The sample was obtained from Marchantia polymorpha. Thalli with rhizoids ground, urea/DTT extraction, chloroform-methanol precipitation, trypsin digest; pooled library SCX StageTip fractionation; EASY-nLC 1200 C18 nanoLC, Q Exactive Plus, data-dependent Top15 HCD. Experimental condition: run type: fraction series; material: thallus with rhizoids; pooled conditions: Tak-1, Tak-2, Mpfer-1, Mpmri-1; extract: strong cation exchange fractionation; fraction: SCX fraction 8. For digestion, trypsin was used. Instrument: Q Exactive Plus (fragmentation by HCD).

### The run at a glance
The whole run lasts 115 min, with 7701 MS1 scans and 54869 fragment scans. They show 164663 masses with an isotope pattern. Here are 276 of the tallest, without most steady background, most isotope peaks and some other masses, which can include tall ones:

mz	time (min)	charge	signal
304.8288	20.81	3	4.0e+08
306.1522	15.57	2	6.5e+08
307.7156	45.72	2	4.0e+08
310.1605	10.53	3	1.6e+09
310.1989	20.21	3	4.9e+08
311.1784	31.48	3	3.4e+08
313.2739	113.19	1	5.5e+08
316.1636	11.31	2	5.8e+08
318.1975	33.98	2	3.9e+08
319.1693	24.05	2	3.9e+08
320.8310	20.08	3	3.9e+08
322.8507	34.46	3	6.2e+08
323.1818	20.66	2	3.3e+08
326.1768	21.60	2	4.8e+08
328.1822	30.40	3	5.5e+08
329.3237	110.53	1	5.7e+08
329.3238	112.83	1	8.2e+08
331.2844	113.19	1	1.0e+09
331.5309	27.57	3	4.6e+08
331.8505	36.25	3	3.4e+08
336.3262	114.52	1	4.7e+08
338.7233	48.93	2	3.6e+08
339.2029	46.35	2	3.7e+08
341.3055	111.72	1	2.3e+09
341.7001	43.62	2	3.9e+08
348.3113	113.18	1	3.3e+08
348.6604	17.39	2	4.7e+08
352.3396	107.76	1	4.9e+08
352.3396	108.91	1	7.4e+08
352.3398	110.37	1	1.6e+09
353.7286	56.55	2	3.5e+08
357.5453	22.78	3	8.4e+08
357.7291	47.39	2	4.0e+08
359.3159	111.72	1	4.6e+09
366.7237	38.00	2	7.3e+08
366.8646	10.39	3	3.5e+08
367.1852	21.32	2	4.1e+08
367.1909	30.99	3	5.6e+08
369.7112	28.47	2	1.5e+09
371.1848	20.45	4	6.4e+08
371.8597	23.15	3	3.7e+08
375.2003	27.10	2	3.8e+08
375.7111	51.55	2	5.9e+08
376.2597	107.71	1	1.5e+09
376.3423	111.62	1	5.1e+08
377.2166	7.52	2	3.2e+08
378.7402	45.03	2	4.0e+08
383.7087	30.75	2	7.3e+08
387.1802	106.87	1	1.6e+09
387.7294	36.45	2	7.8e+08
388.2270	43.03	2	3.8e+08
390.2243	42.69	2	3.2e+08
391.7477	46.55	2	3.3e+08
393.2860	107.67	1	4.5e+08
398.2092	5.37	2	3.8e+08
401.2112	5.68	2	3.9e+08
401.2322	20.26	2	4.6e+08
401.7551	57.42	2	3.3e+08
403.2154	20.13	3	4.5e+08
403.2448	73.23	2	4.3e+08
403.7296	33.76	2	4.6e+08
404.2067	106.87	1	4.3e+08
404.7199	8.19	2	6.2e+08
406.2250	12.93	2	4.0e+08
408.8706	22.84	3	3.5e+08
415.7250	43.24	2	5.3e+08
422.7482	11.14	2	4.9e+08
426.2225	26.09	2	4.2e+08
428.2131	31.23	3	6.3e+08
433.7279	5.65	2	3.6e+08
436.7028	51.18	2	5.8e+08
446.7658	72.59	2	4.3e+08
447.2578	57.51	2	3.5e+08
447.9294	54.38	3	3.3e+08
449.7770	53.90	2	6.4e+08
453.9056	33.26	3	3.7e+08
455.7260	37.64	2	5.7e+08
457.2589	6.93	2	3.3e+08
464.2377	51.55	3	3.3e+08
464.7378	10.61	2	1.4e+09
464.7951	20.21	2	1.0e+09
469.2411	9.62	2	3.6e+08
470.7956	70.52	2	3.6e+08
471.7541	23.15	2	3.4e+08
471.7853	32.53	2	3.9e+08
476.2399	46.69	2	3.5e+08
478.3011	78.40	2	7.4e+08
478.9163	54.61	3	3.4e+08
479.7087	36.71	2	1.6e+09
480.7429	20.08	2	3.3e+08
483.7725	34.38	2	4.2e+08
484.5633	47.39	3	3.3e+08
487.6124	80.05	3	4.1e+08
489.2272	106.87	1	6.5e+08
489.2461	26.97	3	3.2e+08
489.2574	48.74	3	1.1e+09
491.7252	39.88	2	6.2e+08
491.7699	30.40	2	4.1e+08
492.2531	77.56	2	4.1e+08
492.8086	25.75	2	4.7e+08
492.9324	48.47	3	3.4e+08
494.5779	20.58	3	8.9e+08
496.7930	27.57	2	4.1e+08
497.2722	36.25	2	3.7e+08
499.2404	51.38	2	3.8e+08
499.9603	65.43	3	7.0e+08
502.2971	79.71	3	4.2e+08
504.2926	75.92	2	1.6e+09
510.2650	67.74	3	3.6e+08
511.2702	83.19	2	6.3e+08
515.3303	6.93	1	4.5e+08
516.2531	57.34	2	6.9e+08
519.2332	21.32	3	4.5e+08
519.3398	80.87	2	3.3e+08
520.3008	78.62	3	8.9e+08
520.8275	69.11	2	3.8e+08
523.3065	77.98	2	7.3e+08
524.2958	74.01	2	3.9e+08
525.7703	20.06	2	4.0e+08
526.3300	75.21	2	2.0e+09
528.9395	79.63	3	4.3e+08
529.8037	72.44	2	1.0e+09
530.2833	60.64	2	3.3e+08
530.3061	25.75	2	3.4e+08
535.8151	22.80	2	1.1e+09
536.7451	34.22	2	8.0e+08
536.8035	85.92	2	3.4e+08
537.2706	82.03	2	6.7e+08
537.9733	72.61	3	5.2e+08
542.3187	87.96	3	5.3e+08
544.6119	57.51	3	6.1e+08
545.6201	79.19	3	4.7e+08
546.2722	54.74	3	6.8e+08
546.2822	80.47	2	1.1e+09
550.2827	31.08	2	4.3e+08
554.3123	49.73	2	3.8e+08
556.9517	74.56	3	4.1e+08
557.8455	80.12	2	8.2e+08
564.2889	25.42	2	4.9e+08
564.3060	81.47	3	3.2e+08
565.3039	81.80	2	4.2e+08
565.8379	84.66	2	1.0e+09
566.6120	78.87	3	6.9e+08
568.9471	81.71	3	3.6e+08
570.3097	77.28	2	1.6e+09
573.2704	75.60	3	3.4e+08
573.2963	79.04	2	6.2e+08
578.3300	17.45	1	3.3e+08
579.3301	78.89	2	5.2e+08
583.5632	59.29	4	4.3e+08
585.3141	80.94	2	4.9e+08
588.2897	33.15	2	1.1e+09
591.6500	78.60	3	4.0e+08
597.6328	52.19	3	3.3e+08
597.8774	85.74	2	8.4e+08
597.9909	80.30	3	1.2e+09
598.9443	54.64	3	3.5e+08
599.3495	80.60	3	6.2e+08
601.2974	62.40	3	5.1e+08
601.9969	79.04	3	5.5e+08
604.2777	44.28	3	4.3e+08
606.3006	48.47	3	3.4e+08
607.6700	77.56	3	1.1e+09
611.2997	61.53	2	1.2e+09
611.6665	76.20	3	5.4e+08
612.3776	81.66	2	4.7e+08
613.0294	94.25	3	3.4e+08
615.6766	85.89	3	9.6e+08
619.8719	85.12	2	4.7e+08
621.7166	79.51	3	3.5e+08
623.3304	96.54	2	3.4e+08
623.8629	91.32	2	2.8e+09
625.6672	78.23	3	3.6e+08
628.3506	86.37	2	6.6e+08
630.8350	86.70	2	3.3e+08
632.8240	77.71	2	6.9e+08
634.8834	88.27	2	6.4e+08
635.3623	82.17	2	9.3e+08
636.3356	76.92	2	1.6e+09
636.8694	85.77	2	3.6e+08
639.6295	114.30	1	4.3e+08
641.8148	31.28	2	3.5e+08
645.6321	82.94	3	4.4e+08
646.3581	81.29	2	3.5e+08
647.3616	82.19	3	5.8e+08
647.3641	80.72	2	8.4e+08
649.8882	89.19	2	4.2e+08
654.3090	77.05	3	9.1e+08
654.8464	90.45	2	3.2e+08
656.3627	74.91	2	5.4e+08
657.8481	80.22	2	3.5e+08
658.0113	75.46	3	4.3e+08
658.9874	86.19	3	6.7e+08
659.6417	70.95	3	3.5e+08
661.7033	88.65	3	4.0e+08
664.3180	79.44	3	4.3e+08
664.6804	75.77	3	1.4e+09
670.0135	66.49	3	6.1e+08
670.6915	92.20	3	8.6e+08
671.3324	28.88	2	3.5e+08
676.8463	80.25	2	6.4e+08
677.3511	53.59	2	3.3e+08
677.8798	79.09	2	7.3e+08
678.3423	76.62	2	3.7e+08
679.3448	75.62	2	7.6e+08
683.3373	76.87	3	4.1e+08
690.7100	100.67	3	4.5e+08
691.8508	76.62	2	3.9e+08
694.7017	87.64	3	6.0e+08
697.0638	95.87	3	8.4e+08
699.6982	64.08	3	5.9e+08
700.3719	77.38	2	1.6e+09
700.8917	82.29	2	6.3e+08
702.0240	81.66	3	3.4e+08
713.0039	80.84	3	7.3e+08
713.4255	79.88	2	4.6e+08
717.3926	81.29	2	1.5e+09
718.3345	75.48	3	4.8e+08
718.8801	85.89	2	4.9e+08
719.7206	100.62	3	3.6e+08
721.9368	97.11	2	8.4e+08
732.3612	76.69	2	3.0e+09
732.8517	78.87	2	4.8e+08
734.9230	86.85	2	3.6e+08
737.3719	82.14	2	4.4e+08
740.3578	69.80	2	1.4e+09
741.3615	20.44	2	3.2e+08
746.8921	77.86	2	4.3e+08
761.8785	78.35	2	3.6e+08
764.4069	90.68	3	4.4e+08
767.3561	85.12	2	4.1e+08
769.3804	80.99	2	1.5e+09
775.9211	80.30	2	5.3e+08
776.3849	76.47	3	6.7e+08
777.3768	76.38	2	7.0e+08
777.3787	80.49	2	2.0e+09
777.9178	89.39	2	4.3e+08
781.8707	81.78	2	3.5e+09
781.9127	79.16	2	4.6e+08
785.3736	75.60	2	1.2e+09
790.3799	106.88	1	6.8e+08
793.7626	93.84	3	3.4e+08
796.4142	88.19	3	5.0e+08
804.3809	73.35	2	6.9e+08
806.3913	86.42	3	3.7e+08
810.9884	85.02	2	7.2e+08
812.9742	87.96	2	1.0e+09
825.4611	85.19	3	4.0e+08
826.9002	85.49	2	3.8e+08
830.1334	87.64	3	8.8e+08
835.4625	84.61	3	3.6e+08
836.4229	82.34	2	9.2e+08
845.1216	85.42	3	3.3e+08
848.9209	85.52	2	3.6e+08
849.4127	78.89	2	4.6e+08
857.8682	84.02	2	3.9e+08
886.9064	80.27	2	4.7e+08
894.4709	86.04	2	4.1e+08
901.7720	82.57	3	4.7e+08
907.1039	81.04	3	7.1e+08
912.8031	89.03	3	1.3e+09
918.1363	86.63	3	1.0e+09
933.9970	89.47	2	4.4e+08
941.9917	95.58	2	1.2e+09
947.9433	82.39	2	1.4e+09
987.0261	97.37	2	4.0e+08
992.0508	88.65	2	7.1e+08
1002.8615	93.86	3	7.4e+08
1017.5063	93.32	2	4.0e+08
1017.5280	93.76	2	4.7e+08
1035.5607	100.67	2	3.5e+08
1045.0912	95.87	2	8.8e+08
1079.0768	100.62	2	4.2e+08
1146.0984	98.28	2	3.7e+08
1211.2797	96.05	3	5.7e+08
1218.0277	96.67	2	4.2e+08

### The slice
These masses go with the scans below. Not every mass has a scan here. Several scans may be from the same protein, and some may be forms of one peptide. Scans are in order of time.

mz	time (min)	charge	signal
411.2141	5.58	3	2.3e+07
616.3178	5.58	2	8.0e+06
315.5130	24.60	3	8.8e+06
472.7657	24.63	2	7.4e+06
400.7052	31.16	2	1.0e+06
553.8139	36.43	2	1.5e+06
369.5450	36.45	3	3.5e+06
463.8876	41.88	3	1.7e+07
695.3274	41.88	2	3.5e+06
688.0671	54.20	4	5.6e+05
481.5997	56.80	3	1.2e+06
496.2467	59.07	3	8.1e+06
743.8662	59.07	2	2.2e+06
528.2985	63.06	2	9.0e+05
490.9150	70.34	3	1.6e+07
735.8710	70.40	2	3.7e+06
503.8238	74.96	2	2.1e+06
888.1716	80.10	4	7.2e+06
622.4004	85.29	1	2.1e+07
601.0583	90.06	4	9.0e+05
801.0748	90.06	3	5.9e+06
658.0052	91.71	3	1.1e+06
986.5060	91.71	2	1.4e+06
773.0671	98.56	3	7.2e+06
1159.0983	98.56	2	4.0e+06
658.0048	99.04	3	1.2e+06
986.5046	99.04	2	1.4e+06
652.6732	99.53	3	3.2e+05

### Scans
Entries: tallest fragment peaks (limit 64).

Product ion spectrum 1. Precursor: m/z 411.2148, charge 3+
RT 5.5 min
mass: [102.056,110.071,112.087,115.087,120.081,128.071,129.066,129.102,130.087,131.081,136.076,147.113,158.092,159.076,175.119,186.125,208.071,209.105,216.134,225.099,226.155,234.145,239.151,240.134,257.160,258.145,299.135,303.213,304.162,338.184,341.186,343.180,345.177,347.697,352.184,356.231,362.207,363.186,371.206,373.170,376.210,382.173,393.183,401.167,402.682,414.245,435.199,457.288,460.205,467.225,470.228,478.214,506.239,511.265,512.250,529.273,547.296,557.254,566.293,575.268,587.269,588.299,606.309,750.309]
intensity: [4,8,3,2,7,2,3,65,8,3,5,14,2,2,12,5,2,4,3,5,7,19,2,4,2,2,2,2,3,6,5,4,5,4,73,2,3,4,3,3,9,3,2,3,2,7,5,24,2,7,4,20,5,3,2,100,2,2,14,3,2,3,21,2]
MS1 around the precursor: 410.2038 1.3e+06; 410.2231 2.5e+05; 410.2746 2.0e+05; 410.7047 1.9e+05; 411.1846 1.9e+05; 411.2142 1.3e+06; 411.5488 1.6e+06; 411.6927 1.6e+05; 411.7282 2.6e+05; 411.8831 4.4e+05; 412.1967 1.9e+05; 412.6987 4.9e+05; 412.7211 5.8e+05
Leading candidate: GTVRDPKDESK
How sure: 99%
Assigned peaks: 147.113 [y1]; 234.145 [y2]; 363.186 [y3]; 478.214 [y4]; 606.309 [y5]; 352.184 [y6 2+]; 159.076 [b2]; 258.145 [b3]; 414.245 [b4]; 529.273 [b5]; 129.102 [y1-H2O]; 130.087 [y1-NH3]; 216.134 [y2-H2O]; 345.177 [y3-H2O]; 460.205 [y4-H2O]; 588.299 [y5-H2O]; 343.180 [y6-H2O 2+]; 240.134 [b3-H2O]; 511.265 [b5-H2O]; 512.250 [b5-NH3]; 131.081 [a2]; 226.155 [PK internal]; 371.206 [VRD internal]; 373.170 [KDE internal]; 470.228 [PKDE internal]; 557.254 [PKDES internal]; 102.056 [immonium E]; 112.087 [immonium R-NH3]

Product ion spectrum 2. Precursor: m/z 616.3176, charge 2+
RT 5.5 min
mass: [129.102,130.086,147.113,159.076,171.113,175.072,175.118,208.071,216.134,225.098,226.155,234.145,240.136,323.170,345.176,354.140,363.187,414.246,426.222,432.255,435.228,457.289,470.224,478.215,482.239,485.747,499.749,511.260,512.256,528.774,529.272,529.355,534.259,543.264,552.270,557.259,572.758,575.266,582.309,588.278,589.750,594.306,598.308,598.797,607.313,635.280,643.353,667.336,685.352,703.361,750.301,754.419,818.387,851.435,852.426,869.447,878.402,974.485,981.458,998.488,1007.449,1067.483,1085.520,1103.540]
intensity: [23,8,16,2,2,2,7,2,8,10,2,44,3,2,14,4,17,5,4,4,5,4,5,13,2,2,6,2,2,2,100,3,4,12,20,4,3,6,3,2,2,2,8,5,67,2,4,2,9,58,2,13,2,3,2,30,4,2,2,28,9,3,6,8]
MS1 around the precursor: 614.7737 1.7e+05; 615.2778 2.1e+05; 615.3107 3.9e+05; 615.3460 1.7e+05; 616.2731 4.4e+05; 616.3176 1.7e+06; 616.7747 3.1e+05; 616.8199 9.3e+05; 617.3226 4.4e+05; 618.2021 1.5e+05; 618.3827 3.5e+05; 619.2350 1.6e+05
Same neutral mass as scan 1, at another charge and at about the same time. Recurring here: that scan's b2, b4, b5, y1, y2, y3 and y4.
Leading candidate: GTVRDPKDESK
How sure: 99%
Assigned peaks: 147.113 [y1]; 234.145 [y2]; 363.187 [y3]; 478.215 [y4]; 703.361 [y6]; 818.387 [y7]; 974.485 [y8]; 159.076 [b2]; 414.246 [b4]; 529.272 [b5]; 754.419 [b7]; 869.447 [b8]; 435.228 [b8 2+]; 998.488 [b9]; 499.749 [b9 2+]; 1085.520 [b10]; 543.264 [b10 2+]; 129.102 [y1-H2O]; 130.086 [y1-NH3]; 216.134 [y2-H2O]; 345.176 [y3-H2O]; 685.352 [y6-H2O]; 528.774 [y9-NH3 2+]; 240.136 [b3-H2O]; 511.260 [b5-H2O]; 851.435 [b8-H2O]; 852.426 [b8-NH3]; 426.222 [b8-H2O 2+]; 981.458 [b9-NH3]; 534.259 [b10-H2O 2+]; 607.313 [p-H2O 2+]; 226.155 [PK internal]; 470.224 [PKDE internal]; 557.259 [PKDES internal]

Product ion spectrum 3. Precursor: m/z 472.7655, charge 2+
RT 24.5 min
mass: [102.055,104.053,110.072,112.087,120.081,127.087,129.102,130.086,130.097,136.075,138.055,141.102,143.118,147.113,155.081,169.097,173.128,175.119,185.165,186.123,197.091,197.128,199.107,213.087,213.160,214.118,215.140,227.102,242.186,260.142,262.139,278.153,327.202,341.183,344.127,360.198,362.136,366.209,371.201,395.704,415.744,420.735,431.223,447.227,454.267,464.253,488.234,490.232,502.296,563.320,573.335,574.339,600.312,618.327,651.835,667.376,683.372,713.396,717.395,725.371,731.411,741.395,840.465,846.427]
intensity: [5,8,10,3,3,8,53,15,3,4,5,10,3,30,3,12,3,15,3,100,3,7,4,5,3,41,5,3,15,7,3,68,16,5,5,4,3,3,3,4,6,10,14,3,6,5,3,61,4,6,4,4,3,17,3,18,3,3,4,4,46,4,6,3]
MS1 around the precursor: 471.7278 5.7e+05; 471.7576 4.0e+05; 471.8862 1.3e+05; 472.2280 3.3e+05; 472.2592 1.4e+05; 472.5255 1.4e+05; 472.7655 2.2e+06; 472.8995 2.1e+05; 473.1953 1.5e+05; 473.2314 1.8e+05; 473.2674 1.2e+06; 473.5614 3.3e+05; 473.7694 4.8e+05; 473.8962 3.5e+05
Leading candidate: NVLKPDMK
How sure: 99%
Assigned peaks: 147.113 [y1]; 278.153 [y2]; 490.232 [y4]; 618.327 [y5]; 731.411 [y6]; 366.209 [y6 2+]; 415.744 [y7 2+]; 214.118 [b2]; 327.202 [b3]; 667.376 [b6]; 129.102 [y1-H2O]; 130.086 [y1-NH3]; 260.142 [y2-H2O]; 600.312 [y5-H2O]; 713.396 [y6-H2O]; 197.091 [b2-NH3]; 186.123 [a2]; 464.253 [p-NH3 2+]; 185.165 [VL-CO internal]; 213.087 [PD internal]; 213.160 [VL internal]; 242.186 [LK internal]; 341.183 [KPD internal]; 344.127 [PDM internal]; 454.267 [LKPD internal]; 104.053 [immonium M]

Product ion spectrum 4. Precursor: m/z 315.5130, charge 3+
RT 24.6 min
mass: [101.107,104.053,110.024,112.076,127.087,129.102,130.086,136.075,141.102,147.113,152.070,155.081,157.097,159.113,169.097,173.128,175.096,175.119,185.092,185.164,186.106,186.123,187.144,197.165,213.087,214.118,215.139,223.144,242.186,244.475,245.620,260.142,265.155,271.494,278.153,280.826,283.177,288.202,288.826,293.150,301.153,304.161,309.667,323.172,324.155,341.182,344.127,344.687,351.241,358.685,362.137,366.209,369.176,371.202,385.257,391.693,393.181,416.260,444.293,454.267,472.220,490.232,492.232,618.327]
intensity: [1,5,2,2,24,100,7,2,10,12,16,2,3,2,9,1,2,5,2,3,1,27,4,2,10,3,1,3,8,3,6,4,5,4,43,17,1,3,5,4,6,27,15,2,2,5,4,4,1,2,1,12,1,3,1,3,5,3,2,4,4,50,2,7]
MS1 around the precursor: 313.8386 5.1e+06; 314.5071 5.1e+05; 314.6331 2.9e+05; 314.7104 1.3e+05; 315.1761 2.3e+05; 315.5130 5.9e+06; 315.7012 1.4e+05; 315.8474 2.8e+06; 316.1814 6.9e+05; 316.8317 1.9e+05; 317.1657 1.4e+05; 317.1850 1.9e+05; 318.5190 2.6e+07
The same neutral mass as scan 3, in a different charge state and at about the same time. Recurring here: that scan's b2, y1, y2, y4, y5 and y6 2+.
Leading candidate: NVLKPDMK
How sure: 99%
Assigned peaks: 147.113 [y1]; 278.153 [y2]; 393.181 [y3]; 490.232 [y4]; 245.620 [y4 2+]; 618.327 [y5]; 309.667 [y5 2+]; 366.209 [y6 2+]; 244.475 [y6 3+]; 214.118 [b2]; 129.102 [y1-H2O]; 130.086 [y1-NH3]; 260.142 [y2-H2O]; 472.220 [y4-H2O]; 301.153 [y5-NH3 2+]; 186.123 [a2]; 341.182 [KPD internal]; 344.127 [PDM internal]; 454.267 [LKPD internal]; 101.107 [immonium K]; 104.053 [immonium M]

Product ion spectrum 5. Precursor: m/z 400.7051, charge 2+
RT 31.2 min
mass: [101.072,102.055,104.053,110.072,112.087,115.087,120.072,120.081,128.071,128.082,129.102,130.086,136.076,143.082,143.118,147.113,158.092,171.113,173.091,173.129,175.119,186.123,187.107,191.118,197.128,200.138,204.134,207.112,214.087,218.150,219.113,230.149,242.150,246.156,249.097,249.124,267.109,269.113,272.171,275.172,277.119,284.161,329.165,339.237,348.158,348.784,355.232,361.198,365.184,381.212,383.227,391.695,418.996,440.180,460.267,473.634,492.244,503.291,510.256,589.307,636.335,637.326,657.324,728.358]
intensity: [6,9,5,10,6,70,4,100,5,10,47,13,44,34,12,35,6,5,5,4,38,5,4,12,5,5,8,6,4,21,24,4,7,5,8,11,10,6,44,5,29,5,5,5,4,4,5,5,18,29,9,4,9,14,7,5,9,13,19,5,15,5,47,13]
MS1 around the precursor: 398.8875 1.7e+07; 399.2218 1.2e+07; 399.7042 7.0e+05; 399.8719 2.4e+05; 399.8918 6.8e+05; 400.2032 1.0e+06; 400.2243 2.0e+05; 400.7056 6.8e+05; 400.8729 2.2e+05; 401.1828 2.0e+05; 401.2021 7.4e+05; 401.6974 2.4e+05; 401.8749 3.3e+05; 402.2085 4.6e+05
Leading candidate: AAFEYAK as its M+1 isotope
How sure: 99%
Assigned peaks: 147.113 [y1]; 218.150 [y2]; 381.212 [y3]; 510.256 [y4]; 657.324 [y5]; 329.165 [y5 2+]; 728.358 [y6]; 143.082 [b2]; 129.102 [y1-H2O]; 130.086 [y1-NH3]; 200.138 [y2-H2O]; 492.244 [y4-H2O]; 115.087 [a2]; 191.118 [AF-CO internal]; 219.113 [AF internal]; 249.124 [FE-CO internal]; 277.119 [FE internal]; 440.180 [FEY internal]; 102.055 [immonium E]; 120.081 [immonium F]; 136.076 [immonium Y]

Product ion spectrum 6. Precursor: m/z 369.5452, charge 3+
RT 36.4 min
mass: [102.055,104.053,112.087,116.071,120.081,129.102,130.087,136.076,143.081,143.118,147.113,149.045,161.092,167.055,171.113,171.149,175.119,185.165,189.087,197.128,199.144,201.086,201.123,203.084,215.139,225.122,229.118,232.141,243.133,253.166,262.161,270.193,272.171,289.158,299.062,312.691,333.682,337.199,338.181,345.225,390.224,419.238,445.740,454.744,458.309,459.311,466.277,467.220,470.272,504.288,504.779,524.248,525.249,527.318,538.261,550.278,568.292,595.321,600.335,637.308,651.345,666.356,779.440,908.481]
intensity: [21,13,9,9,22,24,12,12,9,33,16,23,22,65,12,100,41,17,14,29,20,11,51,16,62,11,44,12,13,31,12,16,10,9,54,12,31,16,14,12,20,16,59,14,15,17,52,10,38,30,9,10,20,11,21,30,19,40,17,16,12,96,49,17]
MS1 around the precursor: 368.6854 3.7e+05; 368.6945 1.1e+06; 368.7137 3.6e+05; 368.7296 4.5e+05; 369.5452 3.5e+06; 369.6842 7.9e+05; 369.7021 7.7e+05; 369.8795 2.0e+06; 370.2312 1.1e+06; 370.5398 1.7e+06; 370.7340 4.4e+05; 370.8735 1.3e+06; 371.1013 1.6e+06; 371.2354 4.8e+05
Leading candidate: VVELAEYRK
How sure: 99%
Assigned peaks: 147.113 [y1]; 466.277 [y3]; 595.321 [y4]; 666.356 [y5]; 333.682 [y5 2+]; 779.440 [y6]; 390.224 [y6 2+]; 908.481 [y7]; 454.744 [y7 2+]; 199.144 [b2]; 129.102 [y1-H2O]; 130.087 [y1-NH3]; 289.158 [y4-H2O 2+]; 445.740 [y7-H2O 2+]; 171.149 [a2]; 102.055 [immonium E]; 112.087 [immonium R-NH3]; 136.076 [immonium Y]

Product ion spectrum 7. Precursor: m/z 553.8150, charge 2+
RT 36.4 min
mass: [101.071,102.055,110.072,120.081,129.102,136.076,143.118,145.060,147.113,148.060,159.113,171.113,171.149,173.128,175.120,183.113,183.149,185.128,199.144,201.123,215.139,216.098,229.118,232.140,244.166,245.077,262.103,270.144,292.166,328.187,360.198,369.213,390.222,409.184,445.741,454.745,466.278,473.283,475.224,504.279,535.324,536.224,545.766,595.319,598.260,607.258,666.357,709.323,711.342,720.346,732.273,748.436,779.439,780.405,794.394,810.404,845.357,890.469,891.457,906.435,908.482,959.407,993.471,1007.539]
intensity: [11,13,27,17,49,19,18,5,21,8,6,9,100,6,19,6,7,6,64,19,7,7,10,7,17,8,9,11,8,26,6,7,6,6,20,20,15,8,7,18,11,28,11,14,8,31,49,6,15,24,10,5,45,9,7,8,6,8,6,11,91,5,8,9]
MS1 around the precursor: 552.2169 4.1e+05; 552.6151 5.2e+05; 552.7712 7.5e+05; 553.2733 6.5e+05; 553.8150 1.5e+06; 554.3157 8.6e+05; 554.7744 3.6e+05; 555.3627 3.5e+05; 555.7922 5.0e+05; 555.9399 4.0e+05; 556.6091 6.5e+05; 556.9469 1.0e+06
The same neutral mass as scan 6, in a different charge state and at about the same time. The peaks in common include scan 6's y1, y3, y4, y5, y6, y6 2+, y7 and y7 2+.
Leading candidate: VVELAEYRK
How sure: 99%
Assigned peaks: 147.113 [y1]; 466.278 [y3]; 595.319 [y4]; 666.357 [y5]; 779.439 [y6]; 390.222 [y6 2+]; 908.482 [y7]; 454.745 [y7 2+]; 504.279 [y8 2+]; 199.144 [b2]; 328.187 [b3]; 129.102 [y1-H2O]; 890.469 [y7-H2O]; 891.457 [y7-NH3]; 445.741 [y7-H2O 2+]; 171.149 [a2]; 185.128 [LA internal]; 201.123 [VE-CO internal]; 229.118 [VE internal]; 102.055 [immonium E]; 136.076 [immonium Y]

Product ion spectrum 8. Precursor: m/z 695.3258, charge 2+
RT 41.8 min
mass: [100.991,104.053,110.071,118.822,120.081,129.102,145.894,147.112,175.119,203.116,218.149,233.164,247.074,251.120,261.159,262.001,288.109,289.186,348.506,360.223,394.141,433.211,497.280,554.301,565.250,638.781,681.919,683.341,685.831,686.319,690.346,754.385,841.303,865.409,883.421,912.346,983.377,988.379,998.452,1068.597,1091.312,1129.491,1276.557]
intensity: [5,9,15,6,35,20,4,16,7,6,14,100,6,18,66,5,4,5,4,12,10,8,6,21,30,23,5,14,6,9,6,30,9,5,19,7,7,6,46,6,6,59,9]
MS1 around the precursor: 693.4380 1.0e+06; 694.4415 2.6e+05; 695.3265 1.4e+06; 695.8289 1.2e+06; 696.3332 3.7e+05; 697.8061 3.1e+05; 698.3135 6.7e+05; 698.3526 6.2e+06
Leading candidate: IFMDEAEGHAAAK
How sure: 99%
Assigned peaks: 147.112 [y1]; 218.149 [y2]; 289.186 [y3]; 360.223 [y4]; 497.280 [y5]; 554.301 [y6]; 683.341 [y7]; 754.385 [y8]; 883.421 [y9]; 998.452 [y10]; 1129.491 [y11]; 565.250 [y11 2+]; 1276.557 [y12]; 638.781 [y12 2+]; 261.159 [b2]; 129.102 [y1-H2O]; 865.409 [y9-H2O]; 433.211 [y9-H2O 2+]; 233.164 [a2]; 686.319 [p-H2O 2+]; 247.074 [MD internal]; 394.141 [FMD internal]; 104.053 [immonium M]; 110.071 [immonium H]; 120.081 [immonium F]

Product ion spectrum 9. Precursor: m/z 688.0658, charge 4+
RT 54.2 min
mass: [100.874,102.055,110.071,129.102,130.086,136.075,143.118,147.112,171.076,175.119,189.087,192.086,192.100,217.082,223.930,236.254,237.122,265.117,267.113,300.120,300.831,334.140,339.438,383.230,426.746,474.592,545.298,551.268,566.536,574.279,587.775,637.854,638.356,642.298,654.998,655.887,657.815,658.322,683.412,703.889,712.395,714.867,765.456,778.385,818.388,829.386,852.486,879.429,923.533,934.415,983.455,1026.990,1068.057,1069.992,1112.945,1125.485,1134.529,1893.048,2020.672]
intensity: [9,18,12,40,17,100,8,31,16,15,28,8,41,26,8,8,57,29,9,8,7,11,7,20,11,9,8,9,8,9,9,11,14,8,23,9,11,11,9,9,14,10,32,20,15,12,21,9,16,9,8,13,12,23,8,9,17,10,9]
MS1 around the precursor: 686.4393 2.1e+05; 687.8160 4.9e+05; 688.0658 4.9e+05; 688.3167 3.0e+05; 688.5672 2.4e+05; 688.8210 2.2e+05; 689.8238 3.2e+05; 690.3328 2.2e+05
Leading candidate: YTSEESSSELHEEESTASPSHAILK as its M+1 isotope
How sure: 90%
Assigned peaks: 147.112 [y1]; 765.456 [y7]; 383.230 [y7 2+]; 852.486 [y8]; 426.746 [y8 2+]; 923.533 [y9]; 818.388 [y15 2+]; 1069.992 [y20 2+]; 1134.529 [y21 2+]; 265.117 [b2]; 129.102 [y1-H2O]; 130.086 [y1-NH3]; 334.140 [b3-H2O]; 237.122 [a2]; 171.076 [TS-H2O internal]; 189.087 [TS internal]; 217.082 [SE internal]; 102.055 [immonium E]; 110.071 [immonium H]; 136.075 [immonium Y]

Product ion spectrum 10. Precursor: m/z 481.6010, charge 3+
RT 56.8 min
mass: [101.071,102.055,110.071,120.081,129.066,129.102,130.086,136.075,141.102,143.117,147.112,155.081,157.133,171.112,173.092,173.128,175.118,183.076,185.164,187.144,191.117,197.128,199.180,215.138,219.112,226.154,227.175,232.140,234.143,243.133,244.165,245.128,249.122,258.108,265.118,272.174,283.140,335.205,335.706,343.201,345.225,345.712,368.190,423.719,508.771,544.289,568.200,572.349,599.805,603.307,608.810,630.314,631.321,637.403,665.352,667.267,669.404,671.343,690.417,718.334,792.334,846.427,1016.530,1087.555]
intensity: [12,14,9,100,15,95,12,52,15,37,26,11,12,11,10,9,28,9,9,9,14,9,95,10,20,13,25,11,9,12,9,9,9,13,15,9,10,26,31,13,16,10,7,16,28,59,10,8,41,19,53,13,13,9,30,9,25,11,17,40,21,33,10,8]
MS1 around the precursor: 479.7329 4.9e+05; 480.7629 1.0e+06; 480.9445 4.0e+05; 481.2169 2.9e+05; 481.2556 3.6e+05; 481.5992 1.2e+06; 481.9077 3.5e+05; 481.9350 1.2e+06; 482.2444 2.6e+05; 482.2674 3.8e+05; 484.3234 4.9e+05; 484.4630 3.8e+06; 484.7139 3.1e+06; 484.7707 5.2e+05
Leading candidate: LLEAGLKDEEIGR
How sure: 99%
Assigned peaks: 175.118 [y1]; 232.140 [y2]; 345.225 [y3]; 603.307 [y5]; 718.334 [y6]; 846.427 [y7]; 423.719 [y7 2+]; 1016.530 [y9]; 508.771 [y9 2+]; 544.289 [y10 2+]; 608.810 [y11 2+]; 665.352 [y12 2+]; 227.175 [b2]; 599.805 [y11-H2O 2+]; 199.180 [a2]; 258.108 [EAG internal]; 102.055 [immonium E]

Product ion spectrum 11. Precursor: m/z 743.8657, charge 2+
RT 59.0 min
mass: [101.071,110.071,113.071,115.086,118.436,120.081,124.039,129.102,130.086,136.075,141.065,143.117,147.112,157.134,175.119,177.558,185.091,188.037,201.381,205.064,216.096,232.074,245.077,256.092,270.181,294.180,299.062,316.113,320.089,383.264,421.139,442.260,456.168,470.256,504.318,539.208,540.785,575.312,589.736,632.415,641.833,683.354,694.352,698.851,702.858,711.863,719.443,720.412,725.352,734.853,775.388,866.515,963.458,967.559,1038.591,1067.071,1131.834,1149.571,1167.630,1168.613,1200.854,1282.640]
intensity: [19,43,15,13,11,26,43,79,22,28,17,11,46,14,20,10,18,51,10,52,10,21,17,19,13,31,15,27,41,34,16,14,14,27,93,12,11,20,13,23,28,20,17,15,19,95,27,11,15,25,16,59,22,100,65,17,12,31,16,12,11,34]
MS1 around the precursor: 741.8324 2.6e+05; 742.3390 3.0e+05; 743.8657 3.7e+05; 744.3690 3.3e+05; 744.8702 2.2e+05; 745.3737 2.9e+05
Leading candidate: GM[+15.9949]DEATFSKPLFK
How sure: 99%
Assigned peaks: 147.112 [y1]; 294.180 [y2]; 504.318 [y4]; 632.415 [y5]; 719.443 [y6]; 866.515 [y7]; 967.559 [y8]; 1038.591 [y9]; 1167.630 [y10]; 641.833 [y11 2+]; 205.064 [b2]; 320.089 [b3]; 129.102 [y1-H2O]; 130.086 [y1-NH3]; 575.312 [y10-H2O 2+]; 141.065 [b2-CH4SO]; 256.092 [b3-CH4SO]; 456.168 [b5-CH4SO]; 711.863 [p-CH4SO 2+]; 734.853 [p-H2O 2+]; 245.077 [DE internal]; 316.113 [DEA internal]; 120.081 [immonium F]

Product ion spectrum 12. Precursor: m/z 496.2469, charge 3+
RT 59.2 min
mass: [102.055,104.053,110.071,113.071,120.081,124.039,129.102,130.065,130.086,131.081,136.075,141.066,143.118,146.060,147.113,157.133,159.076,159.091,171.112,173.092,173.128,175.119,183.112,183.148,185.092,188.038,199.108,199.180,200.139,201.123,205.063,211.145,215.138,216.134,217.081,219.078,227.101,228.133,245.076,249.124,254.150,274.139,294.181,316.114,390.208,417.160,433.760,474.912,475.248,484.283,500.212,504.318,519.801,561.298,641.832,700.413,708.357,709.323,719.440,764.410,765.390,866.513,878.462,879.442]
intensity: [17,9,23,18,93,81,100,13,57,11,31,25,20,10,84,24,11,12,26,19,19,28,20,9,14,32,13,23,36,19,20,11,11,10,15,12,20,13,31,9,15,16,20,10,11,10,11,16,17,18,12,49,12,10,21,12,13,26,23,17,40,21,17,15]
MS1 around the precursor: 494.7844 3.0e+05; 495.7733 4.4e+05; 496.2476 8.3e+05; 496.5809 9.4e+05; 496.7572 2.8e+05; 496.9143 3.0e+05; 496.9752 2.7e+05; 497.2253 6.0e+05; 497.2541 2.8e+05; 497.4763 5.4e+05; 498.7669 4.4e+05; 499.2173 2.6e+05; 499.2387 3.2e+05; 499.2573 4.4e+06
Same neutral mass as scan 11, at another charge and at about the same time. Shared peaks include that scan's b2, y1, y2, y4, y6, y7 and y11 2+.
Leading candidate: GM[+15.9949]DEATFSKPLFK
How sure: 99%
Assigned peaks: 147.113 [y1]; 294.181 [y2]; 504.318 [y4]; 719.440 [y6]; 866.513 [y7]; 433.760 [y7 2+]; 484.283 [y8 2+]; 519.801 [y9 2+]; 641.832 [y11 2+]; 205.063 [b2]; 129.102 [y1-H2O]; 130.086 [y1-NH3]; 141.066 [b2-CH4SO]; 474.912 [p-CH4SO 3+]; 316.114 [DEA internal]; 417.160 [DEAT internal]; 102.055 [immonium E]; 104.053 [immonium M]; 120.081 [immonium F]; 475.248 [p-CH4SO 3+ isotope]

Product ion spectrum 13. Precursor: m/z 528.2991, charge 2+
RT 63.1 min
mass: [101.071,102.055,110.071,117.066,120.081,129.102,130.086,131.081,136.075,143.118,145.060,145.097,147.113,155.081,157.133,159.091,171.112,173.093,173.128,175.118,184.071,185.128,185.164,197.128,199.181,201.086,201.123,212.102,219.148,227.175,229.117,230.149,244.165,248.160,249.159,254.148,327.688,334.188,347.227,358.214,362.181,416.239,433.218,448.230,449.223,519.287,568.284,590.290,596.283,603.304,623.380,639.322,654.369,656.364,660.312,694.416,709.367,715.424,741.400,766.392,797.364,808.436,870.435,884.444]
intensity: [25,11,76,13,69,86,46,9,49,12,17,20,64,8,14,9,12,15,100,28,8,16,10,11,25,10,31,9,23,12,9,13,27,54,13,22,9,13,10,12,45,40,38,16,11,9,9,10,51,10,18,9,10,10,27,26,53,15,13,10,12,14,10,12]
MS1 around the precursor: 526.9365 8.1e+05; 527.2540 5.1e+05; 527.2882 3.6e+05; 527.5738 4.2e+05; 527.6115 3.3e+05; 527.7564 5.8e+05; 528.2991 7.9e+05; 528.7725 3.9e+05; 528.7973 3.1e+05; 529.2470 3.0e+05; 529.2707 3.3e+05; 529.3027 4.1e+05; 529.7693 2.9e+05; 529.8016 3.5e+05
Leading candidate: [-17.0265]-QLHAYLVTK
How sure: 99%
Assigned peaks: 147.113 [y1]; 248.160 [y2]; 347.227 [y3]; 623.380 [y5]; 694.416 [y6]; 416.239 [y7 2+]; 362.181 [b3]; 433.218 [b4]; 596.283 [b5]; 709.367 [b6]; 808.436 [b7]; 129.102 [y1-H2O]; 130.086 [y1-NH3]; 230.149 [y2-H2O]; 197.128 [a2]; 334.188 [a3]; 568.284 [a5]; 519.287 [p-H2O 2+]; 173.128 [VT-CO internal]; 201.123 [VT internal]; 101.071 [immonium Q]; 110.071 [immonium H]; 136.075 [immonium Y]

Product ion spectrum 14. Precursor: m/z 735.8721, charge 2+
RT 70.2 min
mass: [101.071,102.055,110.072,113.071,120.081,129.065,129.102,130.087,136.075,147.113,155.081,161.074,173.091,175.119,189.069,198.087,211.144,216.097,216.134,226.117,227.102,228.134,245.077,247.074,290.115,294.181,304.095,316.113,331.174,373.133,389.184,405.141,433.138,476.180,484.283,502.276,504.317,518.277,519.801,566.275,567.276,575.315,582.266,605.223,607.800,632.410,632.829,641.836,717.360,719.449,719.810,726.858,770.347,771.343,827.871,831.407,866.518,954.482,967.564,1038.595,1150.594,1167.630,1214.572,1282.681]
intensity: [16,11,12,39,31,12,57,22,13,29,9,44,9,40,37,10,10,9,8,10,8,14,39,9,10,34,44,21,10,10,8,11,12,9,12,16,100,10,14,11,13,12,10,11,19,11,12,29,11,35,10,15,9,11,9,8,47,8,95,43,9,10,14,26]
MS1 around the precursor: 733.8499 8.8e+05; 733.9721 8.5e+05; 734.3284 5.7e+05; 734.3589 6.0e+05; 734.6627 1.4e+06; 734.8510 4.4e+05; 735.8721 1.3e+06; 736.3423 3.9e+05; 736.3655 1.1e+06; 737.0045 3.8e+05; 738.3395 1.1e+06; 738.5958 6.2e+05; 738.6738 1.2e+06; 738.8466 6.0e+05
Relative to scan 11, the neutral mass is about 15.99 Da lighter. The peaks in common include that scan's y4, y5, y6, y7, y8, y9, y10 and y11 2+. Shifted by that mass: that scan's b3 to 304.095.
Leading candidate: GMDEATFSKPLFK
How sure: 99%
Assigned peaks: 147.113 [y1]; 294.181 [y2]; 504.317 [y4]; 632.410 [y5]; 719.449 [y6]; 866.518 [y7]; 967.564 [y8]; 484.283 [y8 2+]; 1038.595 [y9]; 519.801 [y9 2+]; 1167.630 [y10]; 641.836 [y11 2+]; 189.069 [b2]; 304.095 [b3]; 433.138 [b4]; 605.223 [b6]; 129.102 [y1-H2O]; 130.087 [y1-NH3]; 575.315 [y10-H2O 2+]; 632.829 [y11-H2O 2+]; 161.074 [a2]; 405.141 [a4]; 726.858 [p-H2O 2+]; 155.081 [AT-H2O internal]; 173.091 [AT internal]; 211.144 [PL internal]; 216.134 [SK internal]; 245.077 [DE internal]; 247.074 [MD internal]; 316.113 [DEA internal]; 102.055 [immonium E]; 120.081 [immonium F]

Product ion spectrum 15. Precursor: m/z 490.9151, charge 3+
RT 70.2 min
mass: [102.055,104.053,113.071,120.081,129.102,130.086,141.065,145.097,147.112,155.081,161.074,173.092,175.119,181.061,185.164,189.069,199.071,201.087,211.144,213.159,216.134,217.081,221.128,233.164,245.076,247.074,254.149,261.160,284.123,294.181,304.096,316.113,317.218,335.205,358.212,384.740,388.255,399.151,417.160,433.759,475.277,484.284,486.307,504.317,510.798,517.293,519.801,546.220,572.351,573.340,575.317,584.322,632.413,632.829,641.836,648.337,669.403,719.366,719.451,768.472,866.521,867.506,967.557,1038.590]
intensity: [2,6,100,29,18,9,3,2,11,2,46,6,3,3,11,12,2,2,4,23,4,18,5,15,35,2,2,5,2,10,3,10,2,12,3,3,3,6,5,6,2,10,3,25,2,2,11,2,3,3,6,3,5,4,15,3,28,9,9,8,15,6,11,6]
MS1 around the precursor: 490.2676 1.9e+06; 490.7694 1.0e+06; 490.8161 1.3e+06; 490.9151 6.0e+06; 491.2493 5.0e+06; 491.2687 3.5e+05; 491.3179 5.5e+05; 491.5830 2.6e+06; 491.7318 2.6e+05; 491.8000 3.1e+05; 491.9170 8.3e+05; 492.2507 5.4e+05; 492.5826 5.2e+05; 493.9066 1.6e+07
The same neutral mass as scan 14, at another charge and at about the same time. Recurring here: scan 14's y4, y5, y6, y8, y8 2+, y9, y9 2+ and y11 2+.
Leading candidate: GMDEATFSKPLFK
How sure: 99%
Assigned peaks: 147.112 [y1]; 294.181 [y2]; 504.317 [y4]; 632.413 [y5]; 719.451 [y6]; 433.759 [y7 2+]; 967.557 [y8]; 484.284 [y8 2+]; 1038.590 [y9]; 519.801 [y9 2+]; 584.322 [y10 2+]; 641.836 [y11 2+]; 189.069 [b2]; 304.096 [b3]; 129.102 [y1-H2O]; 130.086 [y1-NH3]; 486.307 [y4-H2O]; 475.277 [y8-H2O 2+]; 510.798 [y9-H2O 2+]; 575.317 [y10-H2O 2+]; 632.829 [y11-H2O 2+]; 161.074 [a2]; 145.097 [AT-CO internal]; 155.081 [AT-H2O internal]; 173.092 [AT internal]; 201.087 [EA internal]; 211.144 [PL internal]; 216.134 [SK internal]; 217.081 [DE-CO internal]; 233.164 [LF-CO internal]; 245.076 [DE internal]; 247.074 [MD internal]; 261.160 [LF internal]; 316.113 [DEA internal]; 358.212 [PLF internal]; 417.160 [DEAT internal]; 102.055 [immonium E]; 104.053 [immonium M]; 120.081 [immonium F]

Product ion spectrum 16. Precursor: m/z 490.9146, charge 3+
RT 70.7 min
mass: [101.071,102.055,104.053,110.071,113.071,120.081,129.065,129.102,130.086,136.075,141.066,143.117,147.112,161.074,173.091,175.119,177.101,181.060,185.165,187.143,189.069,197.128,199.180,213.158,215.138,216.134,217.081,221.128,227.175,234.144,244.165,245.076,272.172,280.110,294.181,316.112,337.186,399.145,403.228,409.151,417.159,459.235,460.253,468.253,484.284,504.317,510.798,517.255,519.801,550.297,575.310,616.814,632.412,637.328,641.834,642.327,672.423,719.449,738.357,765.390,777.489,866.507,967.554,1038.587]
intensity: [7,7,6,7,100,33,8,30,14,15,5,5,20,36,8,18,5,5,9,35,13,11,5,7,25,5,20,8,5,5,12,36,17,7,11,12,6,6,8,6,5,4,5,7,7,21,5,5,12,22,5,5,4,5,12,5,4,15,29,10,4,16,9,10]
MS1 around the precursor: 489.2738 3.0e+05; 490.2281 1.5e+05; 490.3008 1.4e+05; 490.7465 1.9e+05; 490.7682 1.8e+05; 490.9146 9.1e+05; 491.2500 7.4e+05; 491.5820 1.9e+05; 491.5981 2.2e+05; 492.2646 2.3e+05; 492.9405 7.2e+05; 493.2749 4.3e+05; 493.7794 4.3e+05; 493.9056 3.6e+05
The same precursor as scan 15. Recurring here: that scan's y4, y5, y6, y8, y8 2+, y9, y9 2+ and y11 2+.
Leading candidate: GMDEATFSKPLFK
How sure: 99%
Assigned peaks: 147.112 [y1]; 294.181 [y2]; 504.317 [y4]; 632.412 [y5]; 719.449 [y6]; 866.507 [y7]; 967.554 [y8]; 484.284 [y8 2+]; 1038.587 [y9]; 519.801 [y9 2+]; 641.834 [y11 2+]; 189.069 [b2]; 129.102 [y1-H2O]; 130.086 [y1-NH3]; 510.798 [y9-H2O 2+]; 575.310 [y10-H2O 2+]; 161.074 [a2]; 316.112 [DEA internal]; 417.159 [DEAT internal]; 460.253 [FSKP internal]; 102.055 [immonium E]; 104.053 [immonium M]; 120.081 [immonium F]

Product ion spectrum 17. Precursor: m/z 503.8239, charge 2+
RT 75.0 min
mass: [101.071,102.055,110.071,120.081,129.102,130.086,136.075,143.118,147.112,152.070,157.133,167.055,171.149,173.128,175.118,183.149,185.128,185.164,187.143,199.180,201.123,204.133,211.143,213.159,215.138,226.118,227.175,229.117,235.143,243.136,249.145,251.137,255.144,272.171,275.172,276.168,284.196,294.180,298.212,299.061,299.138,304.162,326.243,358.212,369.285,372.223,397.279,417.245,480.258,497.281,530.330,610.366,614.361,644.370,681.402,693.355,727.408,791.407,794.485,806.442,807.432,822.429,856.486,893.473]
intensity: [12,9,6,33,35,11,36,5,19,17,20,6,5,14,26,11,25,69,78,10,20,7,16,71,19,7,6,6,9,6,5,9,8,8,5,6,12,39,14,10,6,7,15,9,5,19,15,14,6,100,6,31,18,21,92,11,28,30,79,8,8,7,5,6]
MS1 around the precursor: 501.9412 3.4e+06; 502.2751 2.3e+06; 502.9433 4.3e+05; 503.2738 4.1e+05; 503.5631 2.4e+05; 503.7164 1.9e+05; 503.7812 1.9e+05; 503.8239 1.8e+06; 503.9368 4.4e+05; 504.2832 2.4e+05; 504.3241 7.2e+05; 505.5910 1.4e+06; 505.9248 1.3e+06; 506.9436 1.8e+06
Leading candidate: VLIALPQPR
How sure: 99%
Assigned peaks: 175.118 [y1]; 272.171 [y2]; 497.281 [y4]; 249.145 [y4 2+]; 610.366 [y5]; 681.402 [y6]; 794.485 [y7]; 213.159 [b2]; 326.243 [b3]; 397.279 [b4]; 255.144 [y2-NH3]; 480.258 [y4-NH3]; 185.164 [a2]; 369.285 [a4]; 157.133 [IA-CO internal]; 183.149 [LP-CO internal]; 185.128 [IA internal]; 199.180 [LI-CO internal]; 211.143 [LP internal]; 226.118 [PQ internal]; 227.175 [LI internal]; 298.212 [LIA internal]; 101.071 [immonium Q]
Probably mixed in: LSIAEFAAGK [z=2] - 147.112 [y1]; 201.123 [b2]; 204.133 [y2]; 275.172 [y3]; 693.355 [y7]; 806.442 [y8]; 893.473 [y9]

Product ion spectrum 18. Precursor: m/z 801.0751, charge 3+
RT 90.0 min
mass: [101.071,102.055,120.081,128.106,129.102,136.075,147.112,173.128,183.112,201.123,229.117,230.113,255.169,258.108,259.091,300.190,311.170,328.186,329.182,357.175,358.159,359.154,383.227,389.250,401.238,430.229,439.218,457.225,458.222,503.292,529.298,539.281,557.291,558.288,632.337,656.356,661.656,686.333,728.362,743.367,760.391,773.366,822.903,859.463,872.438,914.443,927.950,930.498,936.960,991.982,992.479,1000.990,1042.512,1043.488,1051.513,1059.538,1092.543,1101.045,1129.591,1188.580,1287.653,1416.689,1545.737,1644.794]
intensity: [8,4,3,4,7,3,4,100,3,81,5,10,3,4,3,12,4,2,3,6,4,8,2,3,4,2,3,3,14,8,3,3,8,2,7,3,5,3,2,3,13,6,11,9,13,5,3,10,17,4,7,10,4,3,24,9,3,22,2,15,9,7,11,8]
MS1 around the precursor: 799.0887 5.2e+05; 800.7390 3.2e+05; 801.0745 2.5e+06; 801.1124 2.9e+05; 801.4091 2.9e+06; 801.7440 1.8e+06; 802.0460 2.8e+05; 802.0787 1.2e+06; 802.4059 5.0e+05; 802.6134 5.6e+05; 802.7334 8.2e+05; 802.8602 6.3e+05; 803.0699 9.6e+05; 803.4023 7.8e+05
Leading candidate: TVVTQEVVEEVEEAVQENGGKK
How sure: 99%
Assigned peaks: 147.112 [y1]; 389.250 [y4]; 503.292 [y5]; 632.337 [y6]; 760.391 [y7]; 859.463 [y8]; 430.229 [y8 2+]; 930.498 [y9]; 1059.538 [y10]; 1188.580 [y11]; 1287.653 [y12]; 1416.689 [y13]; 1545.737 [y14]; 773.366 [y14 2+]; 1644.794 [y15]; 822.903 [y15 2+]; 872.438 [y16 2+]; 936.960 [y17 2+]; 1000.990 [y18 2+]; 1051.513 [y19 2+]; 1101.045 [y20 2+]; 201.123 [b2]; 300.190 [b3]; 401.238 [b4]; 529.298 [b5]; 129.102 [y1-H2O]; 743.367 [y7-NH3]; 1042.512 [y10-NH3]; 927.950 [y17-H2O 2+]; 991.982 [y18-H2O 2+]; 992.479 [y18-NH3 2+]; 183.112 [b2-H2O]; 383.227 [b4-H2O]; 173.128 [a2]; 229.117 [EV internal]; 230.113 [TQ internal]; 258.108 [QE internal]; 259.091 [EE internal]; 311.170 [VTQ-H2O internal]; 328.186 [EVV internal]; 329.182 [VTQ internal]; 357.175 [QEV internal]; 358.159 [VEE internal]; 359.154 [TQE internal]; 457.225 [EVVE internal]; 458.222 [VTQE internal]; 101.071 [immonium Q]; 102.055 [immonium E]

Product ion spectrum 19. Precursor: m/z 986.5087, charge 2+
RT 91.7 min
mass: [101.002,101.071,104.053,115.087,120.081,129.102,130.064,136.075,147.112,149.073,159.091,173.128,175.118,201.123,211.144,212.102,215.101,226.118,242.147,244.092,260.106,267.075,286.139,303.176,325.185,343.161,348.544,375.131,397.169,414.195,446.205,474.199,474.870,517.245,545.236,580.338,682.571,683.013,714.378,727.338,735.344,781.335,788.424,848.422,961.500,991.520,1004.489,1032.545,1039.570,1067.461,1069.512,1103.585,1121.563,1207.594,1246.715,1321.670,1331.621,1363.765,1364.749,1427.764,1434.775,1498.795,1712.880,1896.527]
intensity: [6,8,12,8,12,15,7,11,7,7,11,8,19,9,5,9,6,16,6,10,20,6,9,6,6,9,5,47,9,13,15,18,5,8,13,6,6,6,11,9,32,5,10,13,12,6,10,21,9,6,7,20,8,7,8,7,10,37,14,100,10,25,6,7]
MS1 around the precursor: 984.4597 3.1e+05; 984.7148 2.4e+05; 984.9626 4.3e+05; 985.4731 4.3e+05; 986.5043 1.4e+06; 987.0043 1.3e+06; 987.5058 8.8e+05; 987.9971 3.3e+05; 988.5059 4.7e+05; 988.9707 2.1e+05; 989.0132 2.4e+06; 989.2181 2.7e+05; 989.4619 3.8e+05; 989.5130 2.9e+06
Leading candidate: MQDVAPNLAALIGEM[+15.9949]VGAR
How sure: 90%
Assigned peaks: 175.118 [y1]; 303.176 [y3]; 735.344 [y7]; 848.422 [y8]; 961.500 [y9]; 1032.545 [y10]; 1103.585 [y11]; 1427.764 [y14]; 714.378 [y14 2+]; 1498.795 [y15]; 1712.880 [y17]; 260.106 [b2]; 375.131 [b3]; 474.199 [b4]; 545.236 [b5]; 1363.765 [y14-CH4SO]; 446.205 [a4]; 517.245 [a5]; 212.102 [PN internal]; 215.101 [DV internal]; 244.092 [QD internal]; 286.139 [DVA internal]; 325.185 [PNL internal]; 343.161 [QDV internal]; 414.195 [QDVA internal]; 101.071 [immonium Q]; 104.053 [immonium M]

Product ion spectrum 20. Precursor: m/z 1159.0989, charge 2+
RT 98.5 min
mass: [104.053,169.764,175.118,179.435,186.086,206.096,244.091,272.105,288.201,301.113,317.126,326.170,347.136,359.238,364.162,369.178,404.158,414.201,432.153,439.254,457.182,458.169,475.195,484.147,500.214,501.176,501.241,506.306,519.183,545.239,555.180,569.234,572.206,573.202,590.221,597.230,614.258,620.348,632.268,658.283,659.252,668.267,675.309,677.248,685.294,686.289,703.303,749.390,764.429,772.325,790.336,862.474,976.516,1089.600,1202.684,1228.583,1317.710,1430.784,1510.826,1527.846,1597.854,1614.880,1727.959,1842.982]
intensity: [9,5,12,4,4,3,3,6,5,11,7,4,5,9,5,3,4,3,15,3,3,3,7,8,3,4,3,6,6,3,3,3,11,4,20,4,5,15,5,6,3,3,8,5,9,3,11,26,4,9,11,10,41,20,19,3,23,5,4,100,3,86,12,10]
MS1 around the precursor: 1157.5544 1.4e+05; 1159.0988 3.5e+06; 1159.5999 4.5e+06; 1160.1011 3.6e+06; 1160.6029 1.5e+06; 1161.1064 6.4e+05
Leading candidate: ASMGQDISPIDLINIENFALR
How sure: 99%
Assigned peaks: 175.118 [y1]; 288.201 [y2]; 359.238 [y3]; 506.306 [y4]; 620.348 [y5]; 749.390 [y6]; 862.474 [y7]; 976.516 [y8]; 1089.600 [y9]; 1202.684 [y10]; 1317.710 [y11]; 1430.784 [y12]; 1527.846 [y13]; 764.429 [y13 2+]; 1614.880 [y14]; 1727.959 [y15]; 1842.982 [y16]; 347.136 [b4]; 475.195 [b5]; 590.221 [b6]; 703.303 [b7]; 790.336 [b8]; 1228.583 [b12]; 1510.826 [y13-NH3]; 1597.854 [y14-NH3]; 272.105 [b3-H2O]; 457.182 [b5-H2O]; 458.169 [b5-NH3]; 572.206 [b6-H2O]; 685.294 [b7-H2O]; 772.325 [b8-H2O]; 675.309 [a7]; 186.086 [GQ internal]; 244.091 [QD internal]; 301.113 [GQD internal]; 317.126 [MGQ internal]; 326.170 [PID internal]; 404.158 [SMGQ internal]; 432.153 [MGQD internal]; 439.254 [PIDL internal]; 104.053 [immonium M]

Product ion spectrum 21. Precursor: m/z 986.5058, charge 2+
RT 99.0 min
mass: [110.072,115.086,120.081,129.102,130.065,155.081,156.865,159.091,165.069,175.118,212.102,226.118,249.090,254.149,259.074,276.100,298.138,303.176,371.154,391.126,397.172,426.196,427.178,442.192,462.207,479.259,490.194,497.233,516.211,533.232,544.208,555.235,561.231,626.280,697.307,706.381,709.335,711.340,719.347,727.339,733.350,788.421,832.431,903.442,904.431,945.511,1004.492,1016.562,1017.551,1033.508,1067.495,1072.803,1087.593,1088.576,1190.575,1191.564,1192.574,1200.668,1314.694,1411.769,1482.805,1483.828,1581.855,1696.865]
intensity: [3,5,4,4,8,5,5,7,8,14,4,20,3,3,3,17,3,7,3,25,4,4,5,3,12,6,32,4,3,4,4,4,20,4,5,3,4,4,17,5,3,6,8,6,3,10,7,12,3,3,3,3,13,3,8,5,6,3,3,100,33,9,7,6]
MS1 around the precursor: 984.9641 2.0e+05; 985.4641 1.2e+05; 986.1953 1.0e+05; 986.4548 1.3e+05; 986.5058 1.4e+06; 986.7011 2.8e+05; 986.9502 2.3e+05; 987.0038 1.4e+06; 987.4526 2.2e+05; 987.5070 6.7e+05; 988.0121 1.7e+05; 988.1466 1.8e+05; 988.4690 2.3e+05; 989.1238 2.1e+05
Leading candidate: M[+15.9949]QDVAPNLAALIGEMVGAR
How sure: 99%
Assigned peaks: 175.118 [y1]; 303.176 [y3]; 719.347 [y7]; 832.431 [y8]; 945.511 [y9]; 1016.562 [y10]; 1087.593 [y11]; 1200.668 [y12]; 1411.769 [y14]; 706.381 [y14 2+]; 1482.805 [y15]; 1581.855 [y16]; 276.100 [b2]; 391.126 [b3]; 490.194 [b4]; 561.231 [b5]; 212.102 [b2-CH4SO]; 259.074 [b2-NH3]; 426.196 [b4-CH4SO]; 497.233 [b5-CH4SO]; 544.208 [b5-NH3]; 533.232 [a5]

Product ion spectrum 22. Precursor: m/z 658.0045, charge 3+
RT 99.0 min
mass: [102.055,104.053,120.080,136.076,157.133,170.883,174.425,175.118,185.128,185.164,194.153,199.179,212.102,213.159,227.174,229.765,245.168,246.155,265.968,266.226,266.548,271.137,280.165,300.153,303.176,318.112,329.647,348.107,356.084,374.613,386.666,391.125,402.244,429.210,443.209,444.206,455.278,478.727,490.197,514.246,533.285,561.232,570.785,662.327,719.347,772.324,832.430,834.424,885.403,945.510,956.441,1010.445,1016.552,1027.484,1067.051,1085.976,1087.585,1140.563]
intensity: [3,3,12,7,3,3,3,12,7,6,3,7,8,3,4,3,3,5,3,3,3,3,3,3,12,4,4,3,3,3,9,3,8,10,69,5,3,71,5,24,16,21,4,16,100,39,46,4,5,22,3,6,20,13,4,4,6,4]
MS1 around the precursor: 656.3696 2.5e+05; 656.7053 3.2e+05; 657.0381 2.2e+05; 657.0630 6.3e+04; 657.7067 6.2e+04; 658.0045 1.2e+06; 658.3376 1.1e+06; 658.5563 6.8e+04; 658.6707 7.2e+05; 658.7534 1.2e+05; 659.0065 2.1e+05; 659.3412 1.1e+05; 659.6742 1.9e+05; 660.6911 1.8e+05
The same neutral mass as scan 21, at another charge and at about the same time. Recurring here: scan 21's b5, y1, y3, y7, y8, y9, y10 and y11.
Leading candidate: M[+15.9949]QDVAPNLAALIGEMVGAR
How sure: 99%
Assigned peaks: 175.118 [y1]; 246.155 [y2]; 303.176 [y3]; 402.244 [y4]; 533.285 [y5]; 662.327 [y6]; 719.347 [y7]; 832.430 [y8]; 945.510 [y9]; 1016.552 [y10]; 1087.585 [y11]; 391.125 [b3]; 490.197 [b4]; 561.232 [b5]; 772.324 [b7]; 885.403 [b8]; 956.441 [b9]; 1027.484 [b10]; 1140.563 [b11]; 212.102 [b2-CH4SO]; 1010.445 [b10-NH3]; 157.133 [LA-CO internal]; 185.128 [LA internal]; 199.179 [LI-CO internal]; 227.174 [LI internal]; 300.153 [IGE internal]; 318.112 [GEM internal]; 102.055 [immonium E]; 104.053 [immonium M]

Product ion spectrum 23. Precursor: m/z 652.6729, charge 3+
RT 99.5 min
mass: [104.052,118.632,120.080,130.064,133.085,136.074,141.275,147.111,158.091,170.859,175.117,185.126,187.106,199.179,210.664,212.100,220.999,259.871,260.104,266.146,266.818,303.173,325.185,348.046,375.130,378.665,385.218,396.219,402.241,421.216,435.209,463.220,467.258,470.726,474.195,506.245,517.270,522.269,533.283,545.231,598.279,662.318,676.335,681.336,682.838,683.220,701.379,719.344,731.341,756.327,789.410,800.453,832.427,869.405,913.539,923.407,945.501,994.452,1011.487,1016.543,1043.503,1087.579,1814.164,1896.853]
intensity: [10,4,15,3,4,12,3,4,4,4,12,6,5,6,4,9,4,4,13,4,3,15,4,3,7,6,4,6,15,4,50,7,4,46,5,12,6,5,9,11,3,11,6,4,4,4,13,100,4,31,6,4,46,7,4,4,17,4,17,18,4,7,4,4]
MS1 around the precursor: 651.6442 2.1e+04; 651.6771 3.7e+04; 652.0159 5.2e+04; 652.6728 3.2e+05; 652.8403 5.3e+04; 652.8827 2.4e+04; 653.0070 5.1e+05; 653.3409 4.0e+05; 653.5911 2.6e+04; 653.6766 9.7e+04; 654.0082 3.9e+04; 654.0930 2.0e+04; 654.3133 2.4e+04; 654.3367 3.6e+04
Compared with scan 22, this peptide measures about 15.99 Da lighter. Recurring here: scan 22's y4, y5, y6, y7, y8, y9, y10 and y11. Moved by the same mass: scan 22's b3 to 375.130, b4 to 474.195, b5 to 545.231, b7 to 756.327, b8 to 869.405.
Leading candidate: MQDVAPNLAALIGEMVGAR
How sure: 99%
Assigned peaks: 175.117 [y1]; 303.173 [y3]; 402.241 [y4]; 533.283 [y5]; 662.318 [y6]; 719.344 [y7]; 832.427 [y8]; 945.501 [y9]; 1016.543 [y10]; 1087.579 [y11]; 260.104 [b2]; 375.130 [b3]; 474.195 [b4]; 545.231 [b5]; 756.327 [b7]; 869.405 [b8]; 1011.487 [b10]; 158.091 [y1-NH3]; 385.218 [y4-NH3]; 923.407 [b9-NH3]; 994.452 [b10-NH3]; 185.126 [LA internal]; 212.100 [PN internal]; 325.185 [PNL internal]; 396.219 [APNL internal]; 467.258 [PNLAA internal]; 104.052 [immonium M]

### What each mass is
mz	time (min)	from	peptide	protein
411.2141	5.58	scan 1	GTVRDPKDESK	NAD-dependent epimerase/dehydratase domain-containing protein (A0A176WLD9)
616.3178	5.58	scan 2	GTVRDPKDESK	NAD-dependent epimerase/dehydratase domain-containing protein (A0A176WLD9)
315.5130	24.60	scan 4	NVLKPDMK	NAD-dependent epimerase/dehydratase domain-containing protein (A0A176WLD9)
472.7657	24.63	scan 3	NVLKPDMK	NAD-dependent epimerase/dehydratase domain-containing protein (A0A176WLD9)
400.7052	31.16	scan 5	AAFEYAK as its M+1 isotope	NAD-dependent epimerase/dehydratase domain-containing protein (A0A176WLD9)
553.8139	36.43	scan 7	VVELAEYRK	Nucleolar protein 56 (A0A176VUP9)
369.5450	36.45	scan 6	VVELAEYRK	Nucleolar protein 56 (A0A176VUP9)
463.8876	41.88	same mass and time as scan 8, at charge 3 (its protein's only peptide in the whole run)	IFMDEAEGHAAAK	Glycosyltransferase (A0A176VUA5) (rests on one peptide)
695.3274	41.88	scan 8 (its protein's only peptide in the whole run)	IFMDEAEGHAAAK	Glycosyltransferase (A0A176VUA5) (rests on one peptide)
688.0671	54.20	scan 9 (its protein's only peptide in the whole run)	YTSEESSSELHEEESTASPSHAILK as its M+1 isotope	Methyltransferase type 11 domain-containing protein (A0A176W3F3) (rests on one peptide)
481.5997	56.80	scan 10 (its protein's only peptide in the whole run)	LLEAGLKDEEIGR	Uncharacterized protein (A0AAF6AY85) (rests on one peptide)
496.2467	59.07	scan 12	GM[+15.9949]DEATFSKPLFK	NAD-dependent epimerase/dehydratase domain-containing protein (A0A176WLD9)
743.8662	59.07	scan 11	GM[+15.9949]DEATFSKPLFK	NAD-dependent epimerase/dehydratase domain-containing protein (A0A176WLD9)
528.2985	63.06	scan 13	[-17.0265]-QLHAYLVTK	Nucleolar protein 56 (A0A176VUP9)
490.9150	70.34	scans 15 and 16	GMDEATFSKPLFK	NAD-dependent epimerase/dehydratase domain-containing protein (A0A176WLD9)
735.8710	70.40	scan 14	GMDEATFSKPLFK	NAD-dependent epimerase/dehydratase domain-containing protein (A0A176WLD9)
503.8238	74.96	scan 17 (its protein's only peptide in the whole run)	VLIALPQPR	Methyltransferase type 11 domain-containing protein (A0A176W3F3) (rests on one peptide)
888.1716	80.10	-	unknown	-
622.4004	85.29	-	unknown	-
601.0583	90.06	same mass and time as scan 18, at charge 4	TVVTQEVVEEVEEAVQENGGKK	Nucleolar protein 56 (A0A176VUP9)
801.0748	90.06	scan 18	TVVTQEVVEEVEEAVQENGGKK	Nucleolar protein 56 (A0A176VUP9)
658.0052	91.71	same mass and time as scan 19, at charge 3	MQDVAPNLAALIGEM[+15.9949]VGAR	Nucleolar protein 56 (A0A176VUP9)
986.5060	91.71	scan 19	MQDVAPNLAALIGEM[+15.9949]VGAR	Nucleolar protein 56 (A0A176VUP9)
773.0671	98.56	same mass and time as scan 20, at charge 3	ASMGQDISPIDLINIENFALR	Nucleolar protein 56 (A0A176VUP9)
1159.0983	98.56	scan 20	ASMGQDISPIDLINIENFALR	Nucleolar protein 56 (A0A176VUP9)
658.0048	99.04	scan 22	M[+15.9949]QDVAPNLAALIGEMVGAR	Nucleolar protein 56 (A0A176VUP9)
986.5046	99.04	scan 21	M[+15.9949]QDVAPNLAALIGEMVGAR	Nucleolar protein 56 (A0A176VUP9)
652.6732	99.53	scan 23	MQDVAPNLAALIGEMVGAR	Nucleolar protein 56 (A0A176VUP9)

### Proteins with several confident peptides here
- Scans 1, 2, 3, 4, 5, 11, 12, 14, 15 and 16: 4 peptides of NAD-dependent epimerase/dehydratase domain-containing protein (AXG93_3105s1010, A0A176WLD9). These scans cover residues 46-56, 188-194 and 294-314 of its 347 residues.
- Scans 6, 7, 13, 18, 19, 20, 21, 22 and 23: 5 peptides of Nucleolar protein 56 (AXG93_2415s1090, A0A176VUP9). These scans cover residues 297-354 and 561-582 of its 618 residues.
- Scans 9 and 17: 2 peptides of Methyltransferase type 11 domain-containing protein (AXG93_1774s1040, A0A176W3F3). These scans cover residues 621-645 and 748-756 of its 798 residues.